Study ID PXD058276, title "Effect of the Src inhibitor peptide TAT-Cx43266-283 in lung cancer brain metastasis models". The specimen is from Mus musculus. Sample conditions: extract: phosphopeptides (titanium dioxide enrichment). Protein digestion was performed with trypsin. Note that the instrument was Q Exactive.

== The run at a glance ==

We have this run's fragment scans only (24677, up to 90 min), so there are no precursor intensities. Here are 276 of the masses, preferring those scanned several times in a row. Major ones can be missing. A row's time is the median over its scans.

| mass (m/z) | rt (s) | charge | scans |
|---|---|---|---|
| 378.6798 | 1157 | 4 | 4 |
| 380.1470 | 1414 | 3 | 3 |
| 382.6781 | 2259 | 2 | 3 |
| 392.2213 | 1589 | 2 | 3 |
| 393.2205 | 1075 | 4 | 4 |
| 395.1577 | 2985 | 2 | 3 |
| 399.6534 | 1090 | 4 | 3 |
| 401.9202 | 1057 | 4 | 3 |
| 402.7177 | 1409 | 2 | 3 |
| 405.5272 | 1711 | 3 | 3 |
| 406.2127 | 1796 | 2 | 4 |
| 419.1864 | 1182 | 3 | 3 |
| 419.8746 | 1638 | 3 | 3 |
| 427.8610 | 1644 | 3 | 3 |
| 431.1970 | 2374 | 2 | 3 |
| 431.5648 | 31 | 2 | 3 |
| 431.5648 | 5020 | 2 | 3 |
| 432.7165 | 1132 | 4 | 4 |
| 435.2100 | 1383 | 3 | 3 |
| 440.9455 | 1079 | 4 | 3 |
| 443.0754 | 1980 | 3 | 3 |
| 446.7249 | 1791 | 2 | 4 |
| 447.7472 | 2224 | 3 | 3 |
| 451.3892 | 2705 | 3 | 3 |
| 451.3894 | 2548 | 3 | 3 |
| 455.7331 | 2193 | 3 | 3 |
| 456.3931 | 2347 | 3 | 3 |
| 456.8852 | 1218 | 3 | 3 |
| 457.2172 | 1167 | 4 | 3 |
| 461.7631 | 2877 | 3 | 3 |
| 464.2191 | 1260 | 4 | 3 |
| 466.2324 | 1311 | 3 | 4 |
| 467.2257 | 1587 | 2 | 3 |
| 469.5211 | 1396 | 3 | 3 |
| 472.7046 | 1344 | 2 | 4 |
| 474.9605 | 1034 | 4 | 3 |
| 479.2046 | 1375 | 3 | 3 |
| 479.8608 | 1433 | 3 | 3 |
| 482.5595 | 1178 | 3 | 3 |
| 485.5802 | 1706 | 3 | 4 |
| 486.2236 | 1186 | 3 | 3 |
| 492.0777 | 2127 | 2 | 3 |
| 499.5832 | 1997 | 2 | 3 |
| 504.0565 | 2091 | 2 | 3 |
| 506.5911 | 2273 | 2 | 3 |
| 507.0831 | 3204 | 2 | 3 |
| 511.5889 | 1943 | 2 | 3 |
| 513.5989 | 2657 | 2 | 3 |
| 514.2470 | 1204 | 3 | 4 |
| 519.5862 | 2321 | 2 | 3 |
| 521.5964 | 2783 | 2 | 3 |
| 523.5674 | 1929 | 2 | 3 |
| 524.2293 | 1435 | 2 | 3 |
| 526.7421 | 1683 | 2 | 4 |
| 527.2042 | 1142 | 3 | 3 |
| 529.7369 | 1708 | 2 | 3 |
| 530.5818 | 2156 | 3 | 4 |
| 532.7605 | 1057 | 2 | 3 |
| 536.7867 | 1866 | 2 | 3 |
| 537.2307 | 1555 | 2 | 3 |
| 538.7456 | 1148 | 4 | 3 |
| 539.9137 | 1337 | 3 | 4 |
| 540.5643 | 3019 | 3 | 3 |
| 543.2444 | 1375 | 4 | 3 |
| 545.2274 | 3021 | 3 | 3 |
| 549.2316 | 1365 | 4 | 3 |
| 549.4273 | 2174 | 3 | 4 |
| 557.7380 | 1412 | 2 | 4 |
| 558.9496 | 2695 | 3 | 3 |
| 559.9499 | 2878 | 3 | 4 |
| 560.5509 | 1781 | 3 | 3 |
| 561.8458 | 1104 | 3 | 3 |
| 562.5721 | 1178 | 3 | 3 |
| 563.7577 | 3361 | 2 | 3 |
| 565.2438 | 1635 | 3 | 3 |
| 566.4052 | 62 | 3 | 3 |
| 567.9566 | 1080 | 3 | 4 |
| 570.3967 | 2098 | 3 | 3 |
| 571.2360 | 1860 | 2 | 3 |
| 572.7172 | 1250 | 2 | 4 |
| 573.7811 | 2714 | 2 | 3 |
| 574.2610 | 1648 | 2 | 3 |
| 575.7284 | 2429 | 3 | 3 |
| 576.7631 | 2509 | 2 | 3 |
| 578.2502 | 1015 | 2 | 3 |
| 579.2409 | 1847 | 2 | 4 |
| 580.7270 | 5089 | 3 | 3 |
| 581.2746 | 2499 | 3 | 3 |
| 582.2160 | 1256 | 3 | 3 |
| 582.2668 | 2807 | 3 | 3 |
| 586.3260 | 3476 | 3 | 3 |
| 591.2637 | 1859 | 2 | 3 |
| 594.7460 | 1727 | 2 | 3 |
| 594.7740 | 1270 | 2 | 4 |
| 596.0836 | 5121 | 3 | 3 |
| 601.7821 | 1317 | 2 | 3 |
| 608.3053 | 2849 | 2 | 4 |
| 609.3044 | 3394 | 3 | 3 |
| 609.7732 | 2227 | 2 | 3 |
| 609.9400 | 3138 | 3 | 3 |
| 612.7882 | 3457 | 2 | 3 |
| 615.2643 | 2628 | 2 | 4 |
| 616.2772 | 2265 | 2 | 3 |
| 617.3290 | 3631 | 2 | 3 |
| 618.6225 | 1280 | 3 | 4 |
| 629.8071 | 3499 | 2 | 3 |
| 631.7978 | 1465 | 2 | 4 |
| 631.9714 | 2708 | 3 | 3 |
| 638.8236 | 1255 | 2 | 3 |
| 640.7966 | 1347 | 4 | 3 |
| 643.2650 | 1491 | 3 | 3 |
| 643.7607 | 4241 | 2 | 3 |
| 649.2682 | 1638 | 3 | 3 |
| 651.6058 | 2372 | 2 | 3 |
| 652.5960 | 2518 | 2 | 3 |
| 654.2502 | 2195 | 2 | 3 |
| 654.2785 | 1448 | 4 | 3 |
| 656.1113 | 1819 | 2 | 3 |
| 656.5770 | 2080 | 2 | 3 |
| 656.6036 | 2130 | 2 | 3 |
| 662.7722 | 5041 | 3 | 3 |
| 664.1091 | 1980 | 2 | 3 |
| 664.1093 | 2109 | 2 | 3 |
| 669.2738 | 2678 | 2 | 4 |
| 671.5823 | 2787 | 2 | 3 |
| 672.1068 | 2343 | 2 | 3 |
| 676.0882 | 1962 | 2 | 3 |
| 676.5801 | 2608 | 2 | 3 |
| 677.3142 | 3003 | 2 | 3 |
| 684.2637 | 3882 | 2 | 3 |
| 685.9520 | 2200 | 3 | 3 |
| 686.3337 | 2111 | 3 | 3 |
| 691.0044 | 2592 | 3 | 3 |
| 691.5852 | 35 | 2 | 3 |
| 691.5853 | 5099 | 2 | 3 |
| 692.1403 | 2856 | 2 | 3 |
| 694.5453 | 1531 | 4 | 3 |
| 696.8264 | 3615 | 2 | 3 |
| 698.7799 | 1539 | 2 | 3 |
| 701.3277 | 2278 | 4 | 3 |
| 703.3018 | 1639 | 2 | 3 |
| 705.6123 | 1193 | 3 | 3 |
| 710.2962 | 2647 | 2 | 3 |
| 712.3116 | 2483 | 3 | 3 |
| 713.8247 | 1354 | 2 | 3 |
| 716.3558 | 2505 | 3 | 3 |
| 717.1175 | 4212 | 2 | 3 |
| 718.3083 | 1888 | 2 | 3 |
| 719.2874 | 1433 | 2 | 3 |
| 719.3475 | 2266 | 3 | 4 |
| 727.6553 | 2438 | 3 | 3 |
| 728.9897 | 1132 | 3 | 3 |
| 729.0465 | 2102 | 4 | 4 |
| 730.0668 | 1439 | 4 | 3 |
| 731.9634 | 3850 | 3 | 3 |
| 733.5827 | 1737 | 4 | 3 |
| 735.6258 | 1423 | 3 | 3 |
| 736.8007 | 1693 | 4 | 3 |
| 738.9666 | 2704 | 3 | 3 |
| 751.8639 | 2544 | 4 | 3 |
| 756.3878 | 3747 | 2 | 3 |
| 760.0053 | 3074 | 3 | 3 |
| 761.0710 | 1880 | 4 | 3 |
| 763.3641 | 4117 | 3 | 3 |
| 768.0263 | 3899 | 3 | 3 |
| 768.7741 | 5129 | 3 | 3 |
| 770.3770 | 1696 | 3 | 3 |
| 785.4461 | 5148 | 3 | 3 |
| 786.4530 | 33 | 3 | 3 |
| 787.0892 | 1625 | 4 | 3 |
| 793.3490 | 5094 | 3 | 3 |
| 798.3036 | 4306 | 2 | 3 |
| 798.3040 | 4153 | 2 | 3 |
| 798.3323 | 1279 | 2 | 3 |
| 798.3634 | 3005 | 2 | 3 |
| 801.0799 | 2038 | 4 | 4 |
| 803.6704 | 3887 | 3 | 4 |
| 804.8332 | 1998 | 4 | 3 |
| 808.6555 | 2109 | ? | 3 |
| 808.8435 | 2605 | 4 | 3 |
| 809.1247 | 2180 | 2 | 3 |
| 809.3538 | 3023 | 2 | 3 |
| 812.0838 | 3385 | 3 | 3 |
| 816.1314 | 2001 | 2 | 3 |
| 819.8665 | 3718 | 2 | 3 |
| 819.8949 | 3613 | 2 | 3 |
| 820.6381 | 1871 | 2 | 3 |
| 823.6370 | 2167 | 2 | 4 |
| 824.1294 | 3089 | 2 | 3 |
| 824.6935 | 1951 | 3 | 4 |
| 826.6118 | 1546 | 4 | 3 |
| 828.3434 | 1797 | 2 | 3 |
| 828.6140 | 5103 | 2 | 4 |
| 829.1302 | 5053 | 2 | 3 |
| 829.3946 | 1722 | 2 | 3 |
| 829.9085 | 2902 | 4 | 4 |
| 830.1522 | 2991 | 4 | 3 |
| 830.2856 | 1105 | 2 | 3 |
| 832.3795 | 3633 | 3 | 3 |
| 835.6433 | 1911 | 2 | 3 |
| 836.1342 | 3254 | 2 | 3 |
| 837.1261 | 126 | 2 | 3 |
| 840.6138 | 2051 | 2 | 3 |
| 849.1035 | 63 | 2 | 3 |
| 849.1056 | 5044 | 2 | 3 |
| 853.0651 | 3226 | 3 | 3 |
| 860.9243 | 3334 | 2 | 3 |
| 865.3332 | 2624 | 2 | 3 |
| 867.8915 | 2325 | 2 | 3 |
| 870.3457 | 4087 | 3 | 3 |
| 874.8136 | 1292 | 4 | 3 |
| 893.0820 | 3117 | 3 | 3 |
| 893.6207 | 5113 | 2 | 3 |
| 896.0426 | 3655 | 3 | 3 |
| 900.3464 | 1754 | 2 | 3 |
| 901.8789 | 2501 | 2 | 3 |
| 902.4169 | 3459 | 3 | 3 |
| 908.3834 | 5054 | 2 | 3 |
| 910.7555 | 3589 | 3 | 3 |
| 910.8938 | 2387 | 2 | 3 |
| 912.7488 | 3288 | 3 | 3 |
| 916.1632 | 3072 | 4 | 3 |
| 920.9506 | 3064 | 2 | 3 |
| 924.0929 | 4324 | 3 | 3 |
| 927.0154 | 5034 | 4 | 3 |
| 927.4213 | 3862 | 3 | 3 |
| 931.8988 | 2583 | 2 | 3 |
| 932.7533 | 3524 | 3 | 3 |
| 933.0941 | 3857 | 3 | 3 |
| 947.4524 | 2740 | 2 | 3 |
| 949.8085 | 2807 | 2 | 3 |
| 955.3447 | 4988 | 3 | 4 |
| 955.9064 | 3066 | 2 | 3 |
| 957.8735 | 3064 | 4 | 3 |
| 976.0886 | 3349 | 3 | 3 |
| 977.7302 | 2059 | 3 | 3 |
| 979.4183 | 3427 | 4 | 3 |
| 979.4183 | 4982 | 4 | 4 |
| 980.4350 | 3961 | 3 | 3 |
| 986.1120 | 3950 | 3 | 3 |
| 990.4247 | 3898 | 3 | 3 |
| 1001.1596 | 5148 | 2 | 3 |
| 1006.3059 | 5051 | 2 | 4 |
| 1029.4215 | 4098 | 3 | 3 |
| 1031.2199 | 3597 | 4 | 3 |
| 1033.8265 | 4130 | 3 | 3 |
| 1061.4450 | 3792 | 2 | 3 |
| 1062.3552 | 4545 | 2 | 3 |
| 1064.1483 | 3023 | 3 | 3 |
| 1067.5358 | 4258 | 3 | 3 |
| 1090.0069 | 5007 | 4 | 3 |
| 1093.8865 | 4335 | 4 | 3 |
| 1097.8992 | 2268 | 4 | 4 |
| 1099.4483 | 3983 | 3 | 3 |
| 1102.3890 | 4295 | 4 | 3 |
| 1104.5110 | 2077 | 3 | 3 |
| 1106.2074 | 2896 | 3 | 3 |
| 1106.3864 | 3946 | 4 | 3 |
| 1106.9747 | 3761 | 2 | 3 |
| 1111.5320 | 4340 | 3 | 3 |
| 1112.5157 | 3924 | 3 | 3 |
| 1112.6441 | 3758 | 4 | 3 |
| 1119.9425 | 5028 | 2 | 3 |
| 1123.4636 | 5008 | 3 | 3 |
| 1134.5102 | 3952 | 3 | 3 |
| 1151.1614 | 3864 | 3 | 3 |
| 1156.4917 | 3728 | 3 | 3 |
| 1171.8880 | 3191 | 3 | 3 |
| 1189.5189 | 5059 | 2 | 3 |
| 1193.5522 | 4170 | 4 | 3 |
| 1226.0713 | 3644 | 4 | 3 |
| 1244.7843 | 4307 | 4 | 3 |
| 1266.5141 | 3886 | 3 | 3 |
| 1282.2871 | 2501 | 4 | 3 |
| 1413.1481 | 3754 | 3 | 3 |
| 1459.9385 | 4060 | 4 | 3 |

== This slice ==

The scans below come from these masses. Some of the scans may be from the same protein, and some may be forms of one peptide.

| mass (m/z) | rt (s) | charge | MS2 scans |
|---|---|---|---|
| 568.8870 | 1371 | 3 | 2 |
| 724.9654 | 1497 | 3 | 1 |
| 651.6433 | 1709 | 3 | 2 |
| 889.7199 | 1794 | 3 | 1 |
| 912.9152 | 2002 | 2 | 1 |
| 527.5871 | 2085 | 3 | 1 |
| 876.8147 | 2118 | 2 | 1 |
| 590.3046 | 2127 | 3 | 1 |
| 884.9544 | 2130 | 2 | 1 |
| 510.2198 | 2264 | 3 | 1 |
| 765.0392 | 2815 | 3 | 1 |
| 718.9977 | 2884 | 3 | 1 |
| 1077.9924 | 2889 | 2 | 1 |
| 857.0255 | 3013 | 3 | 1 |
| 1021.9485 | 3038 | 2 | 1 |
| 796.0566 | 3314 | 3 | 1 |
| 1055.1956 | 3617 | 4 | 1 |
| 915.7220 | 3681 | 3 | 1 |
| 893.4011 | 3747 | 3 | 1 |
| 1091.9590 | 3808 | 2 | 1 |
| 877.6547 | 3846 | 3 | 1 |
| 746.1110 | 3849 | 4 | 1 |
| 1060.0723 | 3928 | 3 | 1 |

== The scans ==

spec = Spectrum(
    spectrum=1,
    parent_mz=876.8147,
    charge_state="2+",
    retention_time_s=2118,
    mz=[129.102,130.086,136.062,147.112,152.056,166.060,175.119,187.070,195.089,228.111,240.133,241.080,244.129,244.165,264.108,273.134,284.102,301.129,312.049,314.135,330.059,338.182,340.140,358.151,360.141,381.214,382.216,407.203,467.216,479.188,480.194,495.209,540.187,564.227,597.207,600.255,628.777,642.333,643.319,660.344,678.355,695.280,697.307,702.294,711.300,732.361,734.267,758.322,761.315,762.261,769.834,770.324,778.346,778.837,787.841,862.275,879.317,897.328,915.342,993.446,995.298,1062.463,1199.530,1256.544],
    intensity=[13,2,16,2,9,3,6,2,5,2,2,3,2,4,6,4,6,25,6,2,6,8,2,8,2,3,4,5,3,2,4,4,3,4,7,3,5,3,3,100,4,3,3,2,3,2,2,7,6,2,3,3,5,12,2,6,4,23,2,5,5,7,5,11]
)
Peak assignments:
175.119  y(1)
195.089  internal HG
273.134  a(2)
301.129  b(2)
338.182  y(2)
340.140  b(3)-H2O
358.151  b(3)
407.203  y(3)-H3PO4
467.216  a(4)
495.209  b(4)
564.227  b(5)-H3PO4
660.344  y(6)-H3PO4
758.322  y(6)
862.275  b(7)-H2O
897.328  b(8)-H3PO4
993.446  y(9)-H3PO4
995.298  b(8)
Best hit: YHGHS(+79.97)MSDPGVS(+79.97)YR
Match confidence: very high, 98%

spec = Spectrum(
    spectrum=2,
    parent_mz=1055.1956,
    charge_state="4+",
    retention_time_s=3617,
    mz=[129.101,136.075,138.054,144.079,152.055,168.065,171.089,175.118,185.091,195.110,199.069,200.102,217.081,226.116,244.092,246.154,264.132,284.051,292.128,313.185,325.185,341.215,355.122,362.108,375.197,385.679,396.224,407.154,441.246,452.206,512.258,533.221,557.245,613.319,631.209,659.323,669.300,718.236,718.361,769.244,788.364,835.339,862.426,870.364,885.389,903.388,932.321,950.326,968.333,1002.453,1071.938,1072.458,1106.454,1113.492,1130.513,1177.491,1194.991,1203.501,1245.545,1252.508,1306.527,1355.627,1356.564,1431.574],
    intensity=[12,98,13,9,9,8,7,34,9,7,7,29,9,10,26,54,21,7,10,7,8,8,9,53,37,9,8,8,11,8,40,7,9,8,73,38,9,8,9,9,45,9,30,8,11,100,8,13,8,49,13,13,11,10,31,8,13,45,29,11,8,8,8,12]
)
Peak assignments:
136.075  imm. Y
175.118  y(1)
195.110  internal PP
199.069  internal TD-H2O
200.102  b(2)
217.081  internal TD
244.092  internal EN
246.154  y(2)
264.132  internal YQ-CO
292.128  internal YQ
362.108  internal PPS(+79.97)
375.197  y(3)
385.679  y(6)-H2O 2+
407.154  internal YQD
441.246  b(5)
452.206  y(7) 2+
512.258  y(4)
557.245  y(9)-NH3 2+
613.319  b(7)
631.209  internal PPS(+79.97)PGD
659.323  y(5)
788.364  y(6)
835.339  y(21) 3+
885.389  y(7)-H2O
903.388  y(7)
1002.453  y(8)
1071.938  y(18) 2+
1106.454  y(19)-H3PO4 2+
1113.492  y(9)-NH3
1130.513  y(9)
1203.501  y(21)-H3PO4 2+
1245.545  y(10)
1252.508  y(21) 2+
1356.564  y(11)-NH3
1431.574  b(14)
Best hit: AQAGLTATDENEDDLGLPPS(+79.97)PGDSSYYQDQVDEFHEAR
Match confidence: high, 85%

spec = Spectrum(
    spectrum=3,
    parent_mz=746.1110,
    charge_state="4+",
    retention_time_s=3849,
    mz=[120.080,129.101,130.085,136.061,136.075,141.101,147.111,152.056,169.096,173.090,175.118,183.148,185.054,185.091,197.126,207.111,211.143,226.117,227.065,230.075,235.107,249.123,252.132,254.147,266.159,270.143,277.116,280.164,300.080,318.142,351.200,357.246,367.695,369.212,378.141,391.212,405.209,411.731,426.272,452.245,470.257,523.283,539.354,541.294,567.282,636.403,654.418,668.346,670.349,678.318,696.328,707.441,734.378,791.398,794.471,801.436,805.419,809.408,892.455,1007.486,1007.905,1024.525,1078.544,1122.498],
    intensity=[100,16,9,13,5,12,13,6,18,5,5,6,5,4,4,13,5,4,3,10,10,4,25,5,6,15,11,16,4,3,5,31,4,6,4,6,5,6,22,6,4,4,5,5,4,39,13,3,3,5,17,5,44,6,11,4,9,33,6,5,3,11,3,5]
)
Peak assignments:
120.080  imm. F
129.101  y(1)-H2O
130.085  y(1)-NH3
141.101  internal PA-CO
147.111  y(1)
169.096  internal PA
173.090  internal AT
183.148  internal IP-CO
207.111  internal FS-CO
211.143  internal IP
235.107  internal FS
249.123  internal FE-CO
252.132  internal PAT-H2O
266.159  b(2)
270.143  internal PAT
277.116  internal FE
357.246  y(3)
367.695  y(6) 2+
369.212  internal PATV
378.141  internal PLS(+79.97)
405.209  b(7) 2+
426.272  y(4)-H3PO4
470.257  internal PATVT
539.354  y(5)-H3PO4
541.294  internal PATVTA
567.282  b(5)
636.403  y(6)-H3PO4
678.318  b(6)-H2O
696.328  b(6)
707.441  y(7)-H3PO4
734.378  y(6)
791.398  b(7)-H2O
794.471  y(8)-H3PO4
805.419  y(7)
809.408  b(7)
892.455  y(8)
1007.486  y(9)
1024.525  y(10)-H3PO4
1078.544  b(10)
1122.498  y(10)
Best hit: HKSDVEIPATVTAFSFEDDSAPLS(+79.97)PLK
Match confidence: very high, 99%

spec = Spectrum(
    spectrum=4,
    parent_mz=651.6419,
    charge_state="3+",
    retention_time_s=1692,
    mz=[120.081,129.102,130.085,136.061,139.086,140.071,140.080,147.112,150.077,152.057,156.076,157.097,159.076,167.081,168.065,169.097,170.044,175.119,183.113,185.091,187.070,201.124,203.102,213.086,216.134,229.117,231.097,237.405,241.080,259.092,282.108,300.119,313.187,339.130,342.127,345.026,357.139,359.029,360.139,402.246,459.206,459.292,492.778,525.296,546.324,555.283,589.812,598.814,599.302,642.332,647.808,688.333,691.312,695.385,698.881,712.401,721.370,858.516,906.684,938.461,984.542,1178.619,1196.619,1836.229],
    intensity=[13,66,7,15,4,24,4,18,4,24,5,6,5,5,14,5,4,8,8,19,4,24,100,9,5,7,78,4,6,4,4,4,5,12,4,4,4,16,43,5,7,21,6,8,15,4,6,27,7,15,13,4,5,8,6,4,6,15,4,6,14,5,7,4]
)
Peak assignments:
129.102  y(1)-H2O
130.085  y(1)-NH3
147.112  y(1)
157.097  internal SP-CO
167.081  internal SP-H2O
183.113  internal LS-H2O
185.091  internal SP
201.124  internal LS
203.102  a(2)
213.086  b(2)-H2O
216.134  internal SK
229.117  internal EV
231.097  b(2)
241.080  internal EE-H2O
259.092  internal EE
282.108  internal SPD-H2O
300.119  internal SPD
313.187  internal PSK
342.127  b(3)-H2O
357.139  internal SPDG
360.139  b(3)
459.206  b(4)
459.292  y(4)
492.778  y(10)-H3PO4 2+
546.324  y(5)
598.814  y(12)-H3PO4 2+
642.332  y(13)-H3PO4 2+
647.808  y(12) 2+
691.312  y(13) 2+
698.881  y(14)-H3PO4 2+
858.516  y(8)
984.542  y(10)-H3PO4
1196.619  y(12)-H3PO4
Best hit: TEEVLSPDGS(+79.97)PSKSPSKK
Match confidence: high, 90%
Other candidates: TEEVLSPDGSPS(+79.97)KSPSKK - very low, 10%

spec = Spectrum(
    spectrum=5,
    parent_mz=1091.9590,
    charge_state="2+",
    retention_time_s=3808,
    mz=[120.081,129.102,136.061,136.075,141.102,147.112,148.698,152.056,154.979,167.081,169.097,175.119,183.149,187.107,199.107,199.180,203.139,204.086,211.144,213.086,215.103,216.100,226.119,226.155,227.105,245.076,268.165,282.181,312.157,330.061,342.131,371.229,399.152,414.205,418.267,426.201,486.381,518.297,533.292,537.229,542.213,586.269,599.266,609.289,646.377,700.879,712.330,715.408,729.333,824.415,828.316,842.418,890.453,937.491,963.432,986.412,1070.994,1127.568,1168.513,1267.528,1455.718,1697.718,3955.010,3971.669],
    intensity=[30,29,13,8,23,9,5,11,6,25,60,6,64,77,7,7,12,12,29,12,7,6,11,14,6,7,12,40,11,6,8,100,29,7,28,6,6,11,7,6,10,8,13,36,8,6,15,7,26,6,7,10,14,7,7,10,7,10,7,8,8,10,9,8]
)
Peak assignments: none made
Best hit: unknown

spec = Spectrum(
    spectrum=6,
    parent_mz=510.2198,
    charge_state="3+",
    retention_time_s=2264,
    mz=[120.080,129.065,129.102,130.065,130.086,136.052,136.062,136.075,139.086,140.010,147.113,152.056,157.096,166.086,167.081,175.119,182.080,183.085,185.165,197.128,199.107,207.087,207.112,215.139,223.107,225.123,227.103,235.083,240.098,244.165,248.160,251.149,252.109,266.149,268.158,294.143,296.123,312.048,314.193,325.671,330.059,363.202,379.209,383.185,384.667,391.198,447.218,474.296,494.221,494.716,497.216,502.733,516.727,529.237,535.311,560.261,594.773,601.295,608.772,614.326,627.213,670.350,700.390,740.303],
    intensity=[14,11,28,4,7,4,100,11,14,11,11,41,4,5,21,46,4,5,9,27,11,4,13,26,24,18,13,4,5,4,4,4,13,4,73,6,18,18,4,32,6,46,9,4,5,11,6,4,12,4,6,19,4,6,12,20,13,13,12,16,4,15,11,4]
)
Peak assignments:
120.080  imm. F
175.119  y(1)
215.139  a(2)
225.123  b(2)-H2O
268.158  y(4) 2+
314.193  y(2)-NH3
325.671  y(5) 2+
383.185  y(6) 2+
447.218  y(7) 2+
502.733  y(8)-H2O 2+
535.311  y(4)
560.261  y(9) 2+
594.773  y(10)-H3PO4 2+
Best hit: ELS(+79.97)PEQDDGFRR
Match confidence: very high, 99%

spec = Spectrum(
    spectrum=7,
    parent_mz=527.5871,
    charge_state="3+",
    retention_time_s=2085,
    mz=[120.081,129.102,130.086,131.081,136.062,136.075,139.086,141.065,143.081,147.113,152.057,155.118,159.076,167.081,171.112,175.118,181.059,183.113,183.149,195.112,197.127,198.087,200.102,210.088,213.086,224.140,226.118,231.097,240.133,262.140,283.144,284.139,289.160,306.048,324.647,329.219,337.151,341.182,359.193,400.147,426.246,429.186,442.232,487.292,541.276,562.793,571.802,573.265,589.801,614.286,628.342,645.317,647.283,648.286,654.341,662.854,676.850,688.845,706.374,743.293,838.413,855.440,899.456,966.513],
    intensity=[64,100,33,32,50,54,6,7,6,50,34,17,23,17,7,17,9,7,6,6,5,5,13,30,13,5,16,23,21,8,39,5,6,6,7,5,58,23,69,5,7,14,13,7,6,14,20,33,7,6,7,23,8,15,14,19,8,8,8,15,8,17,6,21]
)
Peak assignments:
129.102  y(1)-H2O
130.086  y(1)-NH3
131.081  a(2)
141.065  b(2)-H2O
147.113  y(1)
159.076  b(2)
262.140  y(2)
341.182  b(4)-H3PO4
359.193  y(3)
487.292  y(4)
541.276  internal PWEK
562.793  b(10)-H3PO4 2+
571.802  y(9) 2+
628.342  y(10) 2+
662.854  y(11)-H3PO4 2+
706.374  y(12)-H3PO4 2+
899.456  y(7)
Best hit: ASS(+79.97)LSRPWEKPDK
Match confidence: very high, 98%

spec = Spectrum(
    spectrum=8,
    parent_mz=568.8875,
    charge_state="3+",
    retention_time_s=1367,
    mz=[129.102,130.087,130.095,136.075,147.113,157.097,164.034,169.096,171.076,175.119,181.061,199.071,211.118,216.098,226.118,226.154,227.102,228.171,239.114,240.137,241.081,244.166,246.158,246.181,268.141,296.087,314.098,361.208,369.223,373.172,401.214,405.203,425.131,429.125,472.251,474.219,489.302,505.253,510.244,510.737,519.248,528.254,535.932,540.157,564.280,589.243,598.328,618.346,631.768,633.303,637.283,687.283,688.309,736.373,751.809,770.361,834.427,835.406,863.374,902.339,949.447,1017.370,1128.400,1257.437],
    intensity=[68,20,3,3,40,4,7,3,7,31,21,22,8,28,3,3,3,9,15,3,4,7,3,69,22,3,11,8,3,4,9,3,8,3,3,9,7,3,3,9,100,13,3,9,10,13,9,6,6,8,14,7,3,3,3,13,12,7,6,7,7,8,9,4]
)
Peak assignments: none made
Best hit: unassigned

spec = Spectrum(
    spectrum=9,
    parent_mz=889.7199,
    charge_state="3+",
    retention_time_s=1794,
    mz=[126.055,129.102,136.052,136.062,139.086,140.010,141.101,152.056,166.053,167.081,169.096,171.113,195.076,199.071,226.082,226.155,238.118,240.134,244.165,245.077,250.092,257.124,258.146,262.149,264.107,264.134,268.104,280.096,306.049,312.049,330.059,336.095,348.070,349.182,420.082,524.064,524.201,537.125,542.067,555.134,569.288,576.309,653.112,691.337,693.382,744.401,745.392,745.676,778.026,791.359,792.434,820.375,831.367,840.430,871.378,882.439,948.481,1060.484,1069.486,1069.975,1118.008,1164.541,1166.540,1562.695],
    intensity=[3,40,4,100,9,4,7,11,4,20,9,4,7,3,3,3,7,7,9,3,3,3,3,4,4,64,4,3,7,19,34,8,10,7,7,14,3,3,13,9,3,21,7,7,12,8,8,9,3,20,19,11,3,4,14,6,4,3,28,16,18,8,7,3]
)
Peak assignments:
141.101  a(2)
169.096  b(2)
238.118  b(3)-H3PO4
240.134  internal AVS-H2O
258.146  internal AVS
262.149  y(2)
336.095  b(3)
349.182  y(3)
576.309  y(6)
691.337  y(7)
778.026  y(23) 3+
820.375  y(8)
948.481  y(9)
1060.484  y(10)-NH3
1069.486  y(21) 2+
1118.008  y(22) 2+
1164.541  y(11)
1166.540  y(23) 2+
1562.695  y(15)-H2O
Best hit: APS(+79.97)PPPTASNSSNSQSEKEDGAVSSR
Match confidence: high, 90%

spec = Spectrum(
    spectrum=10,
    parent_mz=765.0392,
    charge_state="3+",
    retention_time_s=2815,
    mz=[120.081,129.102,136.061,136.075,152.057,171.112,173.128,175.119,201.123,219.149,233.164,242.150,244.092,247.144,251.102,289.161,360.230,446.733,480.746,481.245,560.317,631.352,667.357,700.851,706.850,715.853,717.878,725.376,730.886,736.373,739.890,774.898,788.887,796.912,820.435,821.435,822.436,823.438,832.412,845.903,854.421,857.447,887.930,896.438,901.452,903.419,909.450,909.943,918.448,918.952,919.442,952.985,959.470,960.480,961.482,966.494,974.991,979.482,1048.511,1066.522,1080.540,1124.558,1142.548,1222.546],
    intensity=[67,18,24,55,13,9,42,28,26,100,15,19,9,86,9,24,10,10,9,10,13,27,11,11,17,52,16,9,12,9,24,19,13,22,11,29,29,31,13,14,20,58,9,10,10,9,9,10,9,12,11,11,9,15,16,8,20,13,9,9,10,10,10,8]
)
Peak assignments:
120.081  imm. F
175.119  y(1)
219.149  a(2)
242.150  internal LQ
244.092  internal QD
247.144  b(2)
360.230  b(3)
560.317  y(5)
631.352  y(6)
739.890  y(14)-H3PO4 2+
788.887  y(14) 2+
796.912  y(15)-H3PO4 2+
845.903  y(15) 2+
854.421  y(16)-H3PO4 2+
857.447  y(8)
903.419  y(16) 2+
918.448  y(17)-H3PO4 2+
918.952  y(17)-H3PO4 2+ iso1
974.991  y(18)-H3PO4 2+
1124.558  y(11)-H3PO4
1222.546  y(11)
Best hit: VFLQDNPTRPTS(+79.97)PEAGNTLR
Match confidence: high, 90%
Other candidates: VFLQDNPTRPT(+79.97)SPEAGNTLR - very low, 5%

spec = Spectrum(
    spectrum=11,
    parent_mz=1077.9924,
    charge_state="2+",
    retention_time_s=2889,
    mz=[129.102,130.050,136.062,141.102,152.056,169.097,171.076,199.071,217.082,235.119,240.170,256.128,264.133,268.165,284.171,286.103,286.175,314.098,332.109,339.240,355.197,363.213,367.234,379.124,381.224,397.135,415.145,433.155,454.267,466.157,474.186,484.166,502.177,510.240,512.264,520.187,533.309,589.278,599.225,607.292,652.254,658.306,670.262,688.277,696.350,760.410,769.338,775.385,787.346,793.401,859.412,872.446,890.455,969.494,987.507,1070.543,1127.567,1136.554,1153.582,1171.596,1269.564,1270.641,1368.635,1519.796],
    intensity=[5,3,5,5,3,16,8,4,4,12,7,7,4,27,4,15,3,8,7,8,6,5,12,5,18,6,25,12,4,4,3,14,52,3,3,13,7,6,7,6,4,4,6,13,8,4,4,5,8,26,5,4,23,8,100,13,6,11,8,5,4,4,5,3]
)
Peak assignments:
129.102  y(1)-H2O
130.050  b(1)
141.102  internal PA-CO
169.097  internal PA
199.071  b(2)-H2O
217.082  b(2)
235.119  internal PH
256.128  internal SPA
268.165  internal PAV
284.171  y(2)
314.098  b(3)-H2O
332.109  b(3)
355.197  internal SPAV
363.213  y(3)-H2O
367.234  internal PAVV
381.224  y(3)
415.145  b(4)-H2O
433.155  b(4)
502.177  b(5)-H2O
510.240  internal PPPSM
512.264  y(4)
520.187  b(5)
599.225  b(6)-H2O
607.292  internal PPPPSM
670.262  b(7)-H2O
688.277  b(7)
696.350  y(6)
769.338  b(8)-H2O
775.385  y(7)-H2O
787.346  b(8)
793.401  y(7)
872.446  y(8)-H2O
890.455  y(8)
969.494  y(9)-H2O
987.507  y(9)
1070.543  y(10)-H3PO4
1171.596  y(11)-H3PO4
1269.564  y(11)
1368.635  y(12)
Best hit: (+42.01)-SSDTSPAVVTT(+79.97)PPPPSMPHK
Match confidence: high, 95%

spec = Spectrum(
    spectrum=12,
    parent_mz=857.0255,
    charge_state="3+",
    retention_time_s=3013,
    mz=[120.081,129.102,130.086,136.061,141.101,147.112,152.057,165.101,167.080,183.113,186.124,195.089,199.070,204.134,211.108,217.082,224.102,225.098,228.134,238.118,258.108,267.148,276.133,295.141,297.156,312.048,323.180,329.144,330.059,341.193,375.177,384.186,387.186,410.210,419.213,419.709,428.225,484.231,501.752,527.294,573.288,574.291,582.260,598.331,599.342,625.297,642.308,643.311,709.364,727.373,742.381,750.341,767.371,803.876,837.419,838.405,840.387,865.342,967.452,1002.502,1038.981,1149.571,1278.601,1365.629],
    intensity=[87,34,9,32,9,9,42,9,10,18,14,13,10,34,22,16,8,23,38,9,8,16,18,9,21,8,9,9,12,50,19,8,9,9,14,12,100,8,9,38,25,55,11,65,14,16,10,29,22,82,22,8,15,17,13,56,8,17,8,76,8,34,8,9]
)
Peak assignments:
120.081  imm. F
129.102  y(1)-H2O
130.086  y(1)-NH3
147.112  y(1)
186.124  y(2)-H2O
195.089  internal HG
199.070  internal SE-H2O
204.134  y(2)
211.108  b(2)-NH3
217.082  internal SE
225.098  internal SH
228.134  b(2)
258.108  internal QE
276.133  internal FQ
297.156  b(3)-H3PO4
323.180  y(3)-H2O
329.144  internal QEA
341.193  y(3)
384.186  b(4)-H3PO4
387.186  internal EAVS
410.210  y(4)-H2O
419.213  y(8)-H2O 2+
419.709  y(8)-NH3 2+
428.225  y(4)
501.752  y(9) 2+
527.294  y(5)
598.331  y(6)
709.364  y(7)-H2O
727.373  y(7)
803.876  y(15) 2+
837.419  y(8)-H2O
838.405  y(8)-NH3
865.342  b(8)-H3PO4
1002.502  y(9)
1038.981  y(20)-H3PO4 2+
1149.571  y(10)
1278.601  y(11)
1365.629  y(12)
Best hit: INS(+79.97)SGKES(+79.97)PGSSEFFQEAVSHGK
Match confidence: high, 85%
Other candidates: INSS(+79.97)GKES(+79.97)PGSSEFFQEAVSHGK - very low, 10%

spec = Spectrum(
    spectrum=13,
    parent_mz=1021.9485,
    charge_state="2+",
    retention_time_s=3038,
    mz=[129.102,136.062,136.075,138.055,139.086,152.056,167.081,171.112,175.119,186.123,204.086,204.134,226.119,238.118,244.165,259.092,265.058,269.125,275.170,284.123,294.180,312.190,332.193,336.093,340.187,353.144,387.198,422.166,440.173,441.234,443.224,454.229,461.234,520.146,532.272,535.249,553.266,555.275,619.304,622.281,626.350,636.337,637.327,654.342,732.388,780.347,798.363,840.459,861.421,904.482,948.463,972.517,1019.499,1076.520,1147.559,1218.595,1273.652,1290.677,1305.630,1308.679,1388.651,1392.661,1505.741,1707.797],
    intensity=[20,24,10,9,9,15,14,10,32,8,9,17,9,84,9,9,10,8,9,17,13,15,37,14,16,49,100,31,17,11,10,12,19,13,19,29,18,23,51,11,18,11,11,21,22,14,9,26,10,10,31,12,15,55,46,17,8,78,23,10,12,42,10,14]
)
Peak assignments:
129.102  y(1)-H2O
167.081  b(2)-H3PO4
186.123  y(2)-H2O
204.134  y(2)
238.118  b(3)-H3PO4
265.058  b(2)
275.170  y(3)
284.123  internal PAD
332.193  y(4)
336.093  b(3)
353.144  b(4)-H3PO4
440.173  b(5)-H3PO4
443.224  y(5)-H2O
461.234  y(5)
520.146  b(5)-H2O
532.272  y(6)
553.266  b(6)-H3PO4
619.304  y(7)
732.388  y(8)
798.363  b(9)-H3PO4
948.463  y(10)
1019.499  y(11)
1076.520  y(12)
1147.559  y(13)
1218.595  y(14)
1305.630  y(15)
1392.661  y(16)
1505.741  y(17)
1707.797  y(19)
Best hit: S(+79.97)PADSLSSAAGASELSAEGAGK
Match confidence: very high, 99%

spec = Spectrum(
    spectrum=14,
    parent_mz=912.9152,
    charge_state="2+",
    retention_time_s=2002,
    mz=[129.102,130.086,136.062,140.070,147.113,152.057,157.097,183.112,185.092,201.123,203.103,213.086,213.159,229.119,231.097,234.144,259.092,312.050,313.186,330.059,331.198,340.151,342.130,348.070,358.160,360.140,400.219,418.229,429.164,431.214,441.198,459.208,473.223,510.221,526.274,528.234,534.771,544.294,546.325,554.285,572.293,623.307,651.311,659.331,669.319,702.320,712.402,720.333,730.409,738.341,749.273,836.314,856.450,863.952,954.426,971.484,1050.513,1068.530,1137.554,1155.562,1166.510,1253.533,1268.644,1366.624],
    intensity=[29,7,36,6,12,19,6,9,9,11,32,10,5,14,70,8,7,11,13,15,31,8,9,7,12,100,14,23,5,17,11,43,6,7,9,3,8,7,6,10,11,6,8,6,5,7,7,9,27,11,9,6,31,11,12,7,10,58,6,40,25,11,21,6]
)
Against scan 4, the neutral mass is about 128.09 Da lighter. Recurring here: that scan's b(2), b(3), b(4) and y(1). Shifted by that mass: scan 4's y(4) to 331.198 (y(3) here), y(5) to 418.229 (y(4) here).
Peak assignments:
129.102  y(1)-H2O
130.086  y(1)-NH3
147.113  y(1)
157.097  internal SP-CO
183.112  internal LS-H2O
185.092  internal SP
201.123  internal LS
203.103  a(2)
213.086  b(2)-H2O
213.159  internal VL
229.119  internal EV
231.097  b(2)
234.144  y(2)
259.092  internal EE
313.186  y(3)-H2O
331.198  y(3)
340.151  internal EEV-H2O
342.130  b(3)-H2O
358.160  internal EEV
360.140  b(3)
400.219  y(4)-H2O
418.229  y(4)
431.214  a(4)
441.198  b(4)-H2O
459.208  b(4)
534.771  y(11)-H3PO4 2+
544.294  a(5)
546.325  y(5)
554.285  b(5)-H2O
572.293  b(5)
712.402  y(7)-H2O
730.409  y(7)
856.450  y(9)-H3PO4
954.426  y(9)
971.484  y(10)-H3PO4
1068.530  y(11)-H3PO4
1155.562  y(12)-H3PO4
1166.510  y(11)
1253.533  y(12)
1268.644  y(13)-H3PO4
1366.624  y(13)
Best hit: TEEVLSPDGS(+79.97)PSKSPSK
Match confidence: very high, 98%

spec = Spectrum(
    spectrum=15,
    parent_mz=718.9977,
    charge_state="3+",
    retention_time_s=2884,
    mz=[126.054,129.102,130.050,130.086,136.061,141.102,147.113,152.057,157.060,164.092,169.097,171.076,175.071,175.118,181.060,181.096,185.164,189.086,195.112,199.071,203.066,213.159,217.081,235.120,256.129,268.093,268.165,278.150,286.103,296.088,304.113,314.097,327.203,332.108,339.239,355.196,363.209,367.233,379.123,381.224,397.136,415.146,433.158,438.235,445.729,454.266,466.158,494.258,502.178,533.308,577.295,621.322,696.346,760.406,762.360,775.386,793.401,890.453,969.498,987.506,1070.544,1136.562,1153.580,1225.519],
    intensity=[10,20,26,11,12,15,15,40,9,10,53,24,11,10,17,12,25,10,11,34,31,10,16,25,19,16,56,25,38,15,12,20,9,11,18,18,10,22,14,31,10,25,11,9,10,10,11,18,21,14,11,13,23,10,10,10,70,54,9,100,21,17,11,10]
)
The same neutral mass as scan 11, in a different charge state and at about the same time. The peaks in common include scan 11's b(2), b(3), b(4), y(3), y(6), y(7), y(8) and y(9).
Peak assignments:
129.102  y(1)-H2O
130.050  b(1)
130.086  y(1)-NH3
141.102  internal PA-CO
147.113  y(1)
169.097  internal PA
175.071  internal SD-CO
189.086  a(2)
195.112  internal PP
199.071  b(2)-H2O
203.066  internal SD
217.081  b(2)
235.120  internal PH
256.129  internal SPA
268.165  internal PAV
304.113  a(3)
314.097  b(3)-H2O
332.108  b(3)
355.196  internal SPAV
367.233  internal PAVV
381.224  y(3)
415.146  b(4)-H2O
433.158  b(4)
445.729  y(8) 2+
494.258  y(9) 2+
502.178  b(5)-H2O
696.346  y(6)
775.386  y(7)-H2O
793.401  y(7)
890.453  y(8)
969.498  y(9)-H2O
987.506  y(9)
1070.544  y(10)-H3PO4
Best hit: (+42.01)-SSDTSPAVVTT(+79.97)PPPPSMPHK
Match confidence: moderate, 70%
Other candidates: (+42.01)-SSDTS(+79.97)PAVVTTPPPPSMPHK - very low, 20%; (+42.01)-SSDTSPAVVT(+79.97)TPPPPSMPHK - very low, 5%

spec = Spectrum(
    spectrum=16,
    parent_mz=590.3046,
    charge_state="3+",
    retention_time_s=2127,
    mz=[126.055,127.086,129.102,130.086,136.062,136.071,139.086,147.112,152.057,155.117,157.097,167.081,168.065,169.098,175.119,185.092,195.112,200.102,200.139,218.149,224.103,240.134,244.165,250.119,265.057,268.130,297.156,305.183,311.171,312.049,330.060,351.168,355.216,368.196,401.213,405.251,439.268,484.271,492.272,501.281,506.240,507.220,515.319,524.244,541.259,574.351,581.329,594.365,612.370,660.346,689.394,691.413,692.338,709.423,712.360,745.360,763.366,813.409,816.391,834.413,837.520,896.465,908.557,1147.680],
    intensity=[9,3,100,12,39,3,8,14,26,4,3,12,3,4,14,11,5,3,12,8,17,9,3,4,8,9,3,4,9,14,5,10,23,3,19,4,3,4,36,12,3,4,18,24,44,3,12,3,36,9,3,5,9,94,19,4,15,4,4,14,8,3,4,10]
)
Peak assignments:
129.102  y(1)-H2O
130.086  y(1)-NH3
147.112  y(1)
167.081  b(2)-H3PO4
200.139  y(2)-H2O
218.149  y(2)
240.134  internal PAA
265.057  b(2)
268.130  b(3)-H3PO4
297.156  internal AQP
305.183  y(3)
311.171  internal PAAA
355.216  y(7) 2+
405.251  internal PPPL
439.268  internal PAAAK
515.319  y(5)
524.244  b(6)-H3PO4
594.365  y(6)-H2O
612.370  y(6)
691.413  y(7)-H2O
692.338  b(8)-H3PO4
709.423  y(7)
763.366  b(9)-H3PO4
834.413  b(10)-H3PO4
837.520  y(8)
908.557  y(9)
1147.680  y(12)
Best hit: S(+79.97)PTGAQPAAAKPPPLSAK
Match confidence: very high, 98%

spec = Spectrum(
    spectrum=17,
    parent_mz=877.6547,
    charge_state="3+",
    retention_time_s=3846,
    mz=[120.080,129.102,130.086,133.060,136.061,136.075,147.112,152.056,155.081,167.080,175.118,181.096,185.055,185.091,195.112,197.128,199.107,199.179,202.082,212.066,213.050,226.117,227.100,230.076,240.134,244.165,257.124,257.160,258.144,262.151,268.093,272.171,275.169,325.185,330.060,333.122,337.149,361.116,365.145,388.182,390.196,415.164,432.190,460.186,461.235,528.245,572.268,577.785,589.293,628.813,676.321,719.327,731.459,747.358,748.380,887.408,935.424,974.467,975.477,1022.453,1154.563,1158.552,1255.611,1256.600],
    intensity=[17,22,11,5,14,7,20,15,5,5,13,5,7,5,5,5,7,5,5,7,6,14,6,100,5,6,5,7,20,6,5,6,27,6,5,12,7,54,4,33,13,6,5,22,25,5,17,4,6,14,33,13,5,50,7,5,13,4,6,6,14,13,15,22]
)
Peak assignments:
129.102  y(1)-H2O
130.086  y(1)-NH3
147.112  y(1)
202.082  a(2)
212.066  b(2)-H2O
213.050  b(2)-NH3
230.076  b(2)
257.160  y(2)-H2O
258.144  y(2)-NH3
275.169  y(2)
333.122  a(3)
361.116  b(3)
390.196  y(3)
432.190  a(4)
460.186  b(4)
461.235  y(4)
572.268  y(5)-NH3
589.293  y(5)
676.321  y(6)
747.358  y(7)
935.424  y(9)
1022.453  y(10)
Best hit: DNMVLIDS(+79.97)DDES(+79.97)DSGMASQADQK
Match confidence: high, 85%
Other candidates: DNMVLIDSDDES(+79.97)DS(+79.97)GMASQADQK - very low, 5%

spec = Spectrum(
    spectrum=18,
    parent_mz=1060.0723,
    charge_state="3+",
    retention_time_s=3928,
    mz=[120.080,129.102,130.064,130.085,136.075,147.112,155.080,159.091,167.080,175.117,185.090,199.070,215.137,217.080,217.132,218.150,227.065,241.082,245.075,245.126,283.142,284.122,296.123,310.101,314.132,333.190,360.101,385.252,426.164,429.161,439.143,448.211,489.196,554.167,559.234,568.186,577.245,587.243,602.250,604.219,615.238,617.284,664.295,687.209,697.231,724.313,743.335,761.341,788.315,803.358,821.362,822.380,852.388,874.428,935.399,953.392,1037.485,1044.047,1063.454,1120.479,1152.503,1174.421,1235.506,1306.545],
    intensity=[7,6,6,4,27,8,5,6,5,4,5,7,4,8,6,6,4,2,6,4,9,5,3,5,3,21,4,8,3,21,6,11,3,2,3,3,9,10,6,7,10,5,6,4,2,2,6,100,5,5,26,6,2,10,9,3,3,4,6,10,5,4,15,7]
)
Peak assignments:
120.080  imm. F
129.102  y(1)-H2O
130.085  y(1)-NH3
136.075  imm. Y
147.112  y(1)
159.091  imm. W
167.080  internal PS-H2O
185.090  internal PS
199.070  internal DT-H2O
217.080  internal DT
227.065  internal ED-H2O
245.075  internal ED
283.142  a(2)
296.123  internal PSE-H2O
314.132  internal PSE
333.190  y(2)
360.101  internal DED
426.164  b(3)
429.161  internal PSED
448.211  y(3)
615.238  internal PSEDW
664.295  y(5)
743.335  y(6)-H2O
761.341  y(6)
874.428  y(7)
953.392  b(8)-NH3
1037.485  y(8)
1152.503  y(9)
Best hit: YFDTNSEIEEES(+79.97)EEDEDYIPSEDWK
Match confidence: low, 50%
Other candidates: YFDTNS(+79.97)EIEEESEEDEDYIPSEDWK - very low, 30%; YFDT(+79.97)NSEIEEESEEDEDYIPSEDWK - very low, 10%

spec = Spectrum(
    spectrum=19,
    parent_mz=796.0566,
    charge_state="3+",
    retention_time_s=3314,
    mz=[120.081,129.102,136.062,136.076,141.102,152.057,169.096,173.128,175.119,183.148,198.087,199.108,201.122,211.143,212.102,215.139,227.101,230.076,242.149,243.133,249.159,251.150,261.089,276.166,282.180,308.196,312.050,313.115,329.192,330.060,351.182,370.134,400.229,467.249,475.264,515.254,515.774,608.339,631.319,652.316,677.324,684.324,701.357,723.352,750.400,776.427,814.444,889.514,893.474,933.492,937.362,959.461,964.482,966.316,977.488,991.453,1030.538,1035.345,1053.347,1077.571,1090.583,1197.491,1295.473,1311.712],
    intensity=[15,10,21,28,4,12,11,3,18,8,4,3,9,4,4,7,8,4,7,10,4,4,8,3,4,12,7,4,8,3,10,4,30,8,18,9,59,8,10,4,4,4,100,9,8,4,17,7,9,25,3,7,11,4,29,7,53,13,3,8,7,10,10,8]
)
Peak assignments:
175.119  y(1)
230.076  b(3)
282.180  internal PAL
308.196  internal PPI
329.192  y(3)
370.134  b(5)-H3PO4
400.229  y(4)
467.249  y(9) 2+
515.254  y(5)
515.774  y(10) 2+
631.319  internal PPLAHD
652.316  y(6)
677.324  b(8)-H3PO4
723.352  y(7)
933.492  y(9)
1030.538  y(10)
1311.712  y(13)
Best hit: GDGGT(+79.97)PPIGTAAPALPPLAHDAPGR
Match confidence: high, 95%

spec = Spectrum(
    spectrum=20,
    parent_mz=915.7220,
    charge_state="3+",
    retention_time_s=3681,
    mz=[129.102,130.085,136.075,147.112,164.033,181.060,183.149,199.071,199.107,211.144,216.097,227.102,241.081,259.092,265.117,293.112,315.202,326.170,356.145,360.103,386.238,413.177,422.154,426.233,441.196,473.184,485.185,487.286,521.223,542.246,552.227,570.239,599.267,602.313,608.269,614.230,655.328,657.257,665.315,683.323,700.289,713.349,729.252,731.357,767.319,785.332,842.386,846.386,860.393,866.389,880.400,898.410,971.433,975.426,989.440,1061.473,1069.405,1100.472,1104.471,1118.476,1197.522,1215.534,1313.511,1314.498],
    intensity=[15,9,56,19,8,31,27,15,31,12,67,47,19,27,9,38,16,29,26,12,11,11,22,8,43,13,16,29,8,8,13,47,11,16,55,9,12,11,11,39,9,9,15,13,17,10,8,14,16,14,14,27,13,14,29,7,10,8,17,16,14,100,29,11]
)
Peak assignments:
129.102  y(1)-H2O
130.085  y(1)-NH3
136.075  imm. Y
147.112  y(1)
183.149  internal PI-CO
199.071  b(2)-NH3
199.107  internal PE-CO
211.144  internal PI
216.097  b(2)
227.102  internal PE
241.081  internal EE-H2O
259.092  internal EE
265.117  internal YE-CO
293.112  internal YE
315.202  y(3)-H3PO4
326.170  internal PID
356.145  internal PEE
360.103  internal DDE
386.238  y(4)-H3PO4
413.177  y(3)
422.154  internal YEE
426.233  b(4)
441.196  internal PIDD
473.184  internal IDDE
485.185  internal PEEE
487.286  y(5)-H3PO4
521.223  internal DEIY
570.239  internal PIDDE
602.313  y(6)-H3PO4
608.269  y(11)-H3PO4 2+
614.230  internal PEEEE
657.257  y(11) 2+
683.323  internal PIDDEI
700.289  y(6)
729.252  internal PEEEED
731.357  y(7)-H3PO4
767.319  b(7)-H2O
785.332  b(7)
860.393  y(8)-H3PO4
880.400  b(8)-H2O
898.410  b(8)
989.440  y(9)-H3PO4
1061.473  b(9)
1069.405  y(9)-H2O
1118.476  y(10)-H3PO4
1215.534  y(11)-H3PO4
1313.511  y(11)
Best hit: SQPIDDEIYEELPEEEEDTAS(+79.97)VK
Match confidence: very high, 99%

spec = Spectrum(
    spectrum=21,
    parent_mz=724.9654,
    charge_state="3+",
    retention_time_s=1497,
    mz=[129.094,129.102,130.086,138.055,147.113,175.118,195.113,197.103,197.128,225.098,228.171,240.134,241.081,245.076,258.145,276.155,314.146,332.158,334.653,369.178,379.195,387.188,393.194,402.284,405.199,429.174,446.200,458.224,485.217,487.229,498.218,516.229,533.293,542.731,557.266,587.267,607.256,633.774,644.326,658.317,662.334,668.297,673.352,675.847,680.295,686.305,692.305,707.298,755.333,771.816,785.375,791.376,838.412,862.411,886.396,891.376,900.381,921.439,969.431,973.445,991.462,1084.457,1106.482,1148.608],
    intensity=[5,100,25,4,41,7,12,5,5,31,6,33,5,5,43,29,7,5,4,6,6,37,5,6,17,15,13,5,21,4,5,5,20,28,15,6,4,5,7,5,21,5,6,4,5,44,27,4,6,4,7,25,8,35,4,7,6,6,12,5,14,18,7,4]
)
Peak assignments: none made
Best hit: unidentified

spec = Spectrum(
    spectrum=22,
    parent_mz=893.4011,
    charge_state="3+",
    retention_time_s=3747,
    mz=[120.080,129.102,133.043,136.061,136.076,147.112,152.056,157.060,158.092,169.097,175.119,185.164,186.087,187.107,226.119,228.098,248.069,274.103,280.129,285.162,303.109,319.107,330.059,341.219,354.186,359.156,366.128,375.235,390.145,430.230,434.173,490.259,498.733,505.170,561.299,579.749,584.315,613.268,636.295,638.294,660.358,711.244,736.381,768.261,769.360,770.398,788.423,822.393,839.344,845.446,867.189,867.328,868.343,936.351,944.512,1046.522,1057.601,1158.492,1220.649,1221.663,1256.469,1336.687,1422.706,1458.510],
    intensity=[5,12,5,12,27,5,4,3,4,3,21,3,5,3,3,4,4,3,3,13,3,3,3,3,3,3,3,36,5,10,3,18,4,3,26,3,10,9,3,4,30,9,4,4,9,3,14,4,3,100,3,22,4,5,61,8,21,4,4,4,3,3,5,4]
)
Peak assignments:
133.043  imm. C(cam)
136.076  imm. Y
158.092  y(1)-NH3
169.097  internal VS-H2O
175.119  y(1)
186.087  internal GQ
187.107  internal VS
248.069  internal SC(+57.02)
274.103  internal ASD
285.162  b(2)
303.109  internal C(+57.02)AA
319.107  internal SC(+57.02)A
354.186  b(3)-H3PO4
359.156  internal DGVS
366.128  internal SDY
375.235  y(3)
390.145  internal SC(+57.02)AA
434.173  b(8) 2+
490.259  y(4)
561.299  y(5)
579.749  b(12)-H3PO4 2+
613.268  b(6)-H3PO4
660.358  y(6)
711.244  b(6)
768.261  b(7)
769.360  b(8)-H3PO4
788.423  y(7)
845.446  y(8)
867.328  b(8)
936.351  b(9)-H2O
944.512  y(9)
1057.601  y(10)
1158.492  b(12)-H3PO4
1220.649  y(11)
1256.469  b(12)
1422.706  y(13)
1458.510  b(14)
Best hit: RQS(+79.97)SGDGVSC(+57.02)AASDYLVGQVADSLR
Match confidence: low, 60%
Other candidates: RQSS(+79.97)GDGVSC(+57.02)AASDYLVGQVADSLR - low, 40%

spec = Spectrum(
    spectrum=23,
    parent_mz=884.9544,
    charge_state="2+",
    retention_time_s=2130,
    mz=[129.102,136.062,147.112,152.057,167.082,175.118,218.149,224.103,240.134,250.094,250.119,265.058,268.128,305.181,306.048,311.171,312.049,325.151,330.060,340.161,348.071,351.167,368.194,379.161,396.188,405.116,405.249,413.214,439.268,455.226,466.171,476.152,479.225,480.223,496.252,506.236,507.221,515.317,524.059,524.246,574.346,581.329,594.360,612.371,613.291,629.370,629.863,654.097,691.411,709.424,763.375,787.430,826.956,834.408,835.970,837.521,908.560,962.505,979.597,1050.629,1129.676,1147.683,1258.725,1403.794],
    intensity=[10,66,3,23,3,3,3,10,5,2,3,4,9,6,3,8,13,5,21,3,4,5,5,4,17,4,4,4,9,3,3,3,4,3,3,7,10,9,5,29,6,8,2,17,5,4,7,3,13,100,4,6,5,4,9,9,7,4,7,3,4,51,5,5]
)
Same neutral mass as scan 16, in a different charge state and at about the same time. Shared peaks include scan 16's y(2), y(3), y(5), y(6), y(7), y(8), y(9) and y(12).
Peak assignments:
129.102  y(1)-H2O
147.112  y(1)
167.082  b(2)-H3PO4
218.149  y(2)
240.134  internal PAA
265.058  b(2)
268.128  b(3)-H3PO4
305.181  y(3)
311.171  internal PAAA
325.151  b(4)-H3PO4
368.194  internal AQPA
396.188  b(5)-H3PO4
405.116  b(4)-H2O
405.249  internal PPPL
439.268  internal PAAAK
455.226  internal PTGAQ
476.152  b(5)-H2O
515.317  y(5)
524.246  b(6)-H3PO4
574.346  y(12) 2+
594.360  y(6)-H2O
612.371  y(6)
629.370  y(13)-H2O 2+
629.863  y(13)-NH3 2+
691.411  y(7)-H2O
709.424  y(7)
763.375  b(9)-H3PO4
834.408  b(10)-H3PO4
835.970  precursor-H3PO4 2+
837.521  y(8)
908.560  y(9)
962.505  b(11)-H3PO4
979.597  y(10)
1050.629  y(11)
1129.676  y(12)-H2O
1147.683  y(12)
1258.725  y(13)-NH3
1403.794  y(15)
Best hit: S(+79.97)PTGAQPAAAKPPPLSAK
Match confidence: very high, 99%

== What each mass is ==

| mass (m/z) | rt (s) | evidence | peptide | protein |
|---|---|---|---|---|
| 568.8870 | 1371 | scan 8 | no label | - |
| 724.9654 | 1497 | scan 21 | no label | - |
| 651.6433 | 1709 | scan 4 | TEEVLSPDGS(+79.97)PSKSPSKK (site uncertain) | Add3 |
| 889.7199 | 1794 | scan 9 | APS(+79.97)PPPTASNSSNSQSEKEDGAVSSR | Mier1 |
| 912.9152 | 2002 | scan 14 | TEEVLSPDGS(+79.97)PSKSPSK | Add3 |
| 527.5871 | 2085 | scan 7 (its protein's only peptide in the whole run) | ASS(+79.97)LSRPWEKPDK | Plekho1 (rests on one peptide) |
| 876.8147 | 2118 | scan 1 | YHGHS(+79.97)MSDPGVS(+79.97)YR | Pdha1 |
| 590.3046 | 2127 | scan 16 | S(+79.97)PTGAQPAAAKPPPLSAK | Irf2bp2 |
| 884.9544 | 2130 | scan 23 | S(+79.97)PTGAQPAAAKPPPLSAK | Irf2bp2 |
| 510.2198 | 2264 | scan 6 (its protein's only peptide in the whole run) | ELS(+79.97)PEQDDGFRR | Heatr6 (rests on one peptide) |
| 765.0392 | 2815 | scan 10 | VFLQDNPTRPTS(+79.97)PEAGNTLR (site uncertain) | Anapc2 |
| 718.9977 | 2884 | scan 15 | (+42.01)-SSDTSPAVVTT(+79.97)PPPPSMPHK (site uncertain) | Add3 |
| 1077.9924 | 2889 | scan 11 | (+42.01)-SSDTSPAVVTT(+79.97)PPPPSMPHK | Add3 |
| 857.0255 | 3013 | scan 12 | INS(+79.97)SGKES(+79.97)PGSSEFFQEAVSHGK (site uncertain) | Mier1 |
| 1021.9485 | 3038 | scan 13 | S(+79.97)PADSLSSAAGASELSAEGAGK | Irf2bp2 |
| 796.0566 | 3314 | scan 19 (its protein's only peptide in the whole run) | GDGGT(+79.97)PPIGTAAPALPPLAHDAPGR | Ehmt2 (rests on one peptide) |
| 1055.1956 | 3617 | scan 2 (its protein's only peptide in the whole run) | AQAGLTATDENEDDLGLPPS(+79.97)PGDSSYYQDQVDEFHEAR | Utp3 (rests on one peptide) |
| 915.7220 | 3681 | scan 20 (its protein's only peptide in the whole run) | SQPIDDEIYEELPEEEEDTAS(+79.97)VK | Skap2 (rests on one peptide) |
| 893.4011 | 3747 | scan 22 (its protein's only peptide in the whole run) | RQS(+79.97)SGDGVSC(+57.02)AASDYLVGQVADSLR (site uncertain) | Rbm34 (rests on one peptide) |
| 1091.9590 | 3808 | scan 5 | no label | - |
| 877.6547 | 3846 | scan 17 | DNMVLIDS(+79.97)DDES(+79.97)DSGMASQADQK (site uncertain) | Anapc2 |
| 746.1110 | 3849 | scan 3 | HKSDVEIPATVTAFSFEDDSAPLS(+79.97)PLK | Add3 |
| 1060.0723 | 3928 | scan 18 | YFDTNSEIEEES(+79.97)EEDEDYIPSEDWK (site uncertain) | Mier1 |

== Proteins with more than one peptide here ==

- Scans 3, 4, 11, 14 and 15: 4 peptides of Gamma-adducin (Add3, Q9QYB5). These scans cover residues 2-21, 400-426 and 668-685 of its 706 residues.
- Scans 9, 12 and 18: 3 peptides of Mesoderm induction early response protein 1 (Mier1, Q5UAK0). These scans cover residues 154-178, 374-399 and 480-502 of its 511 residues.
- Scans 10 and 17: 2 peptides of Anaphase-promoting complex subunit 2 (Anapc2, Q8BZQ7). These scans cover residues 318-337 and 740-762 of its 837 residues.
- Scans 13, 16 and 23: 2 peptides of Interferon regulatory factor 2-binding protein 2 (Irf2bp2, E9Q1P8). These scans cover residues 71-88 and 250-271 of its 570 residues.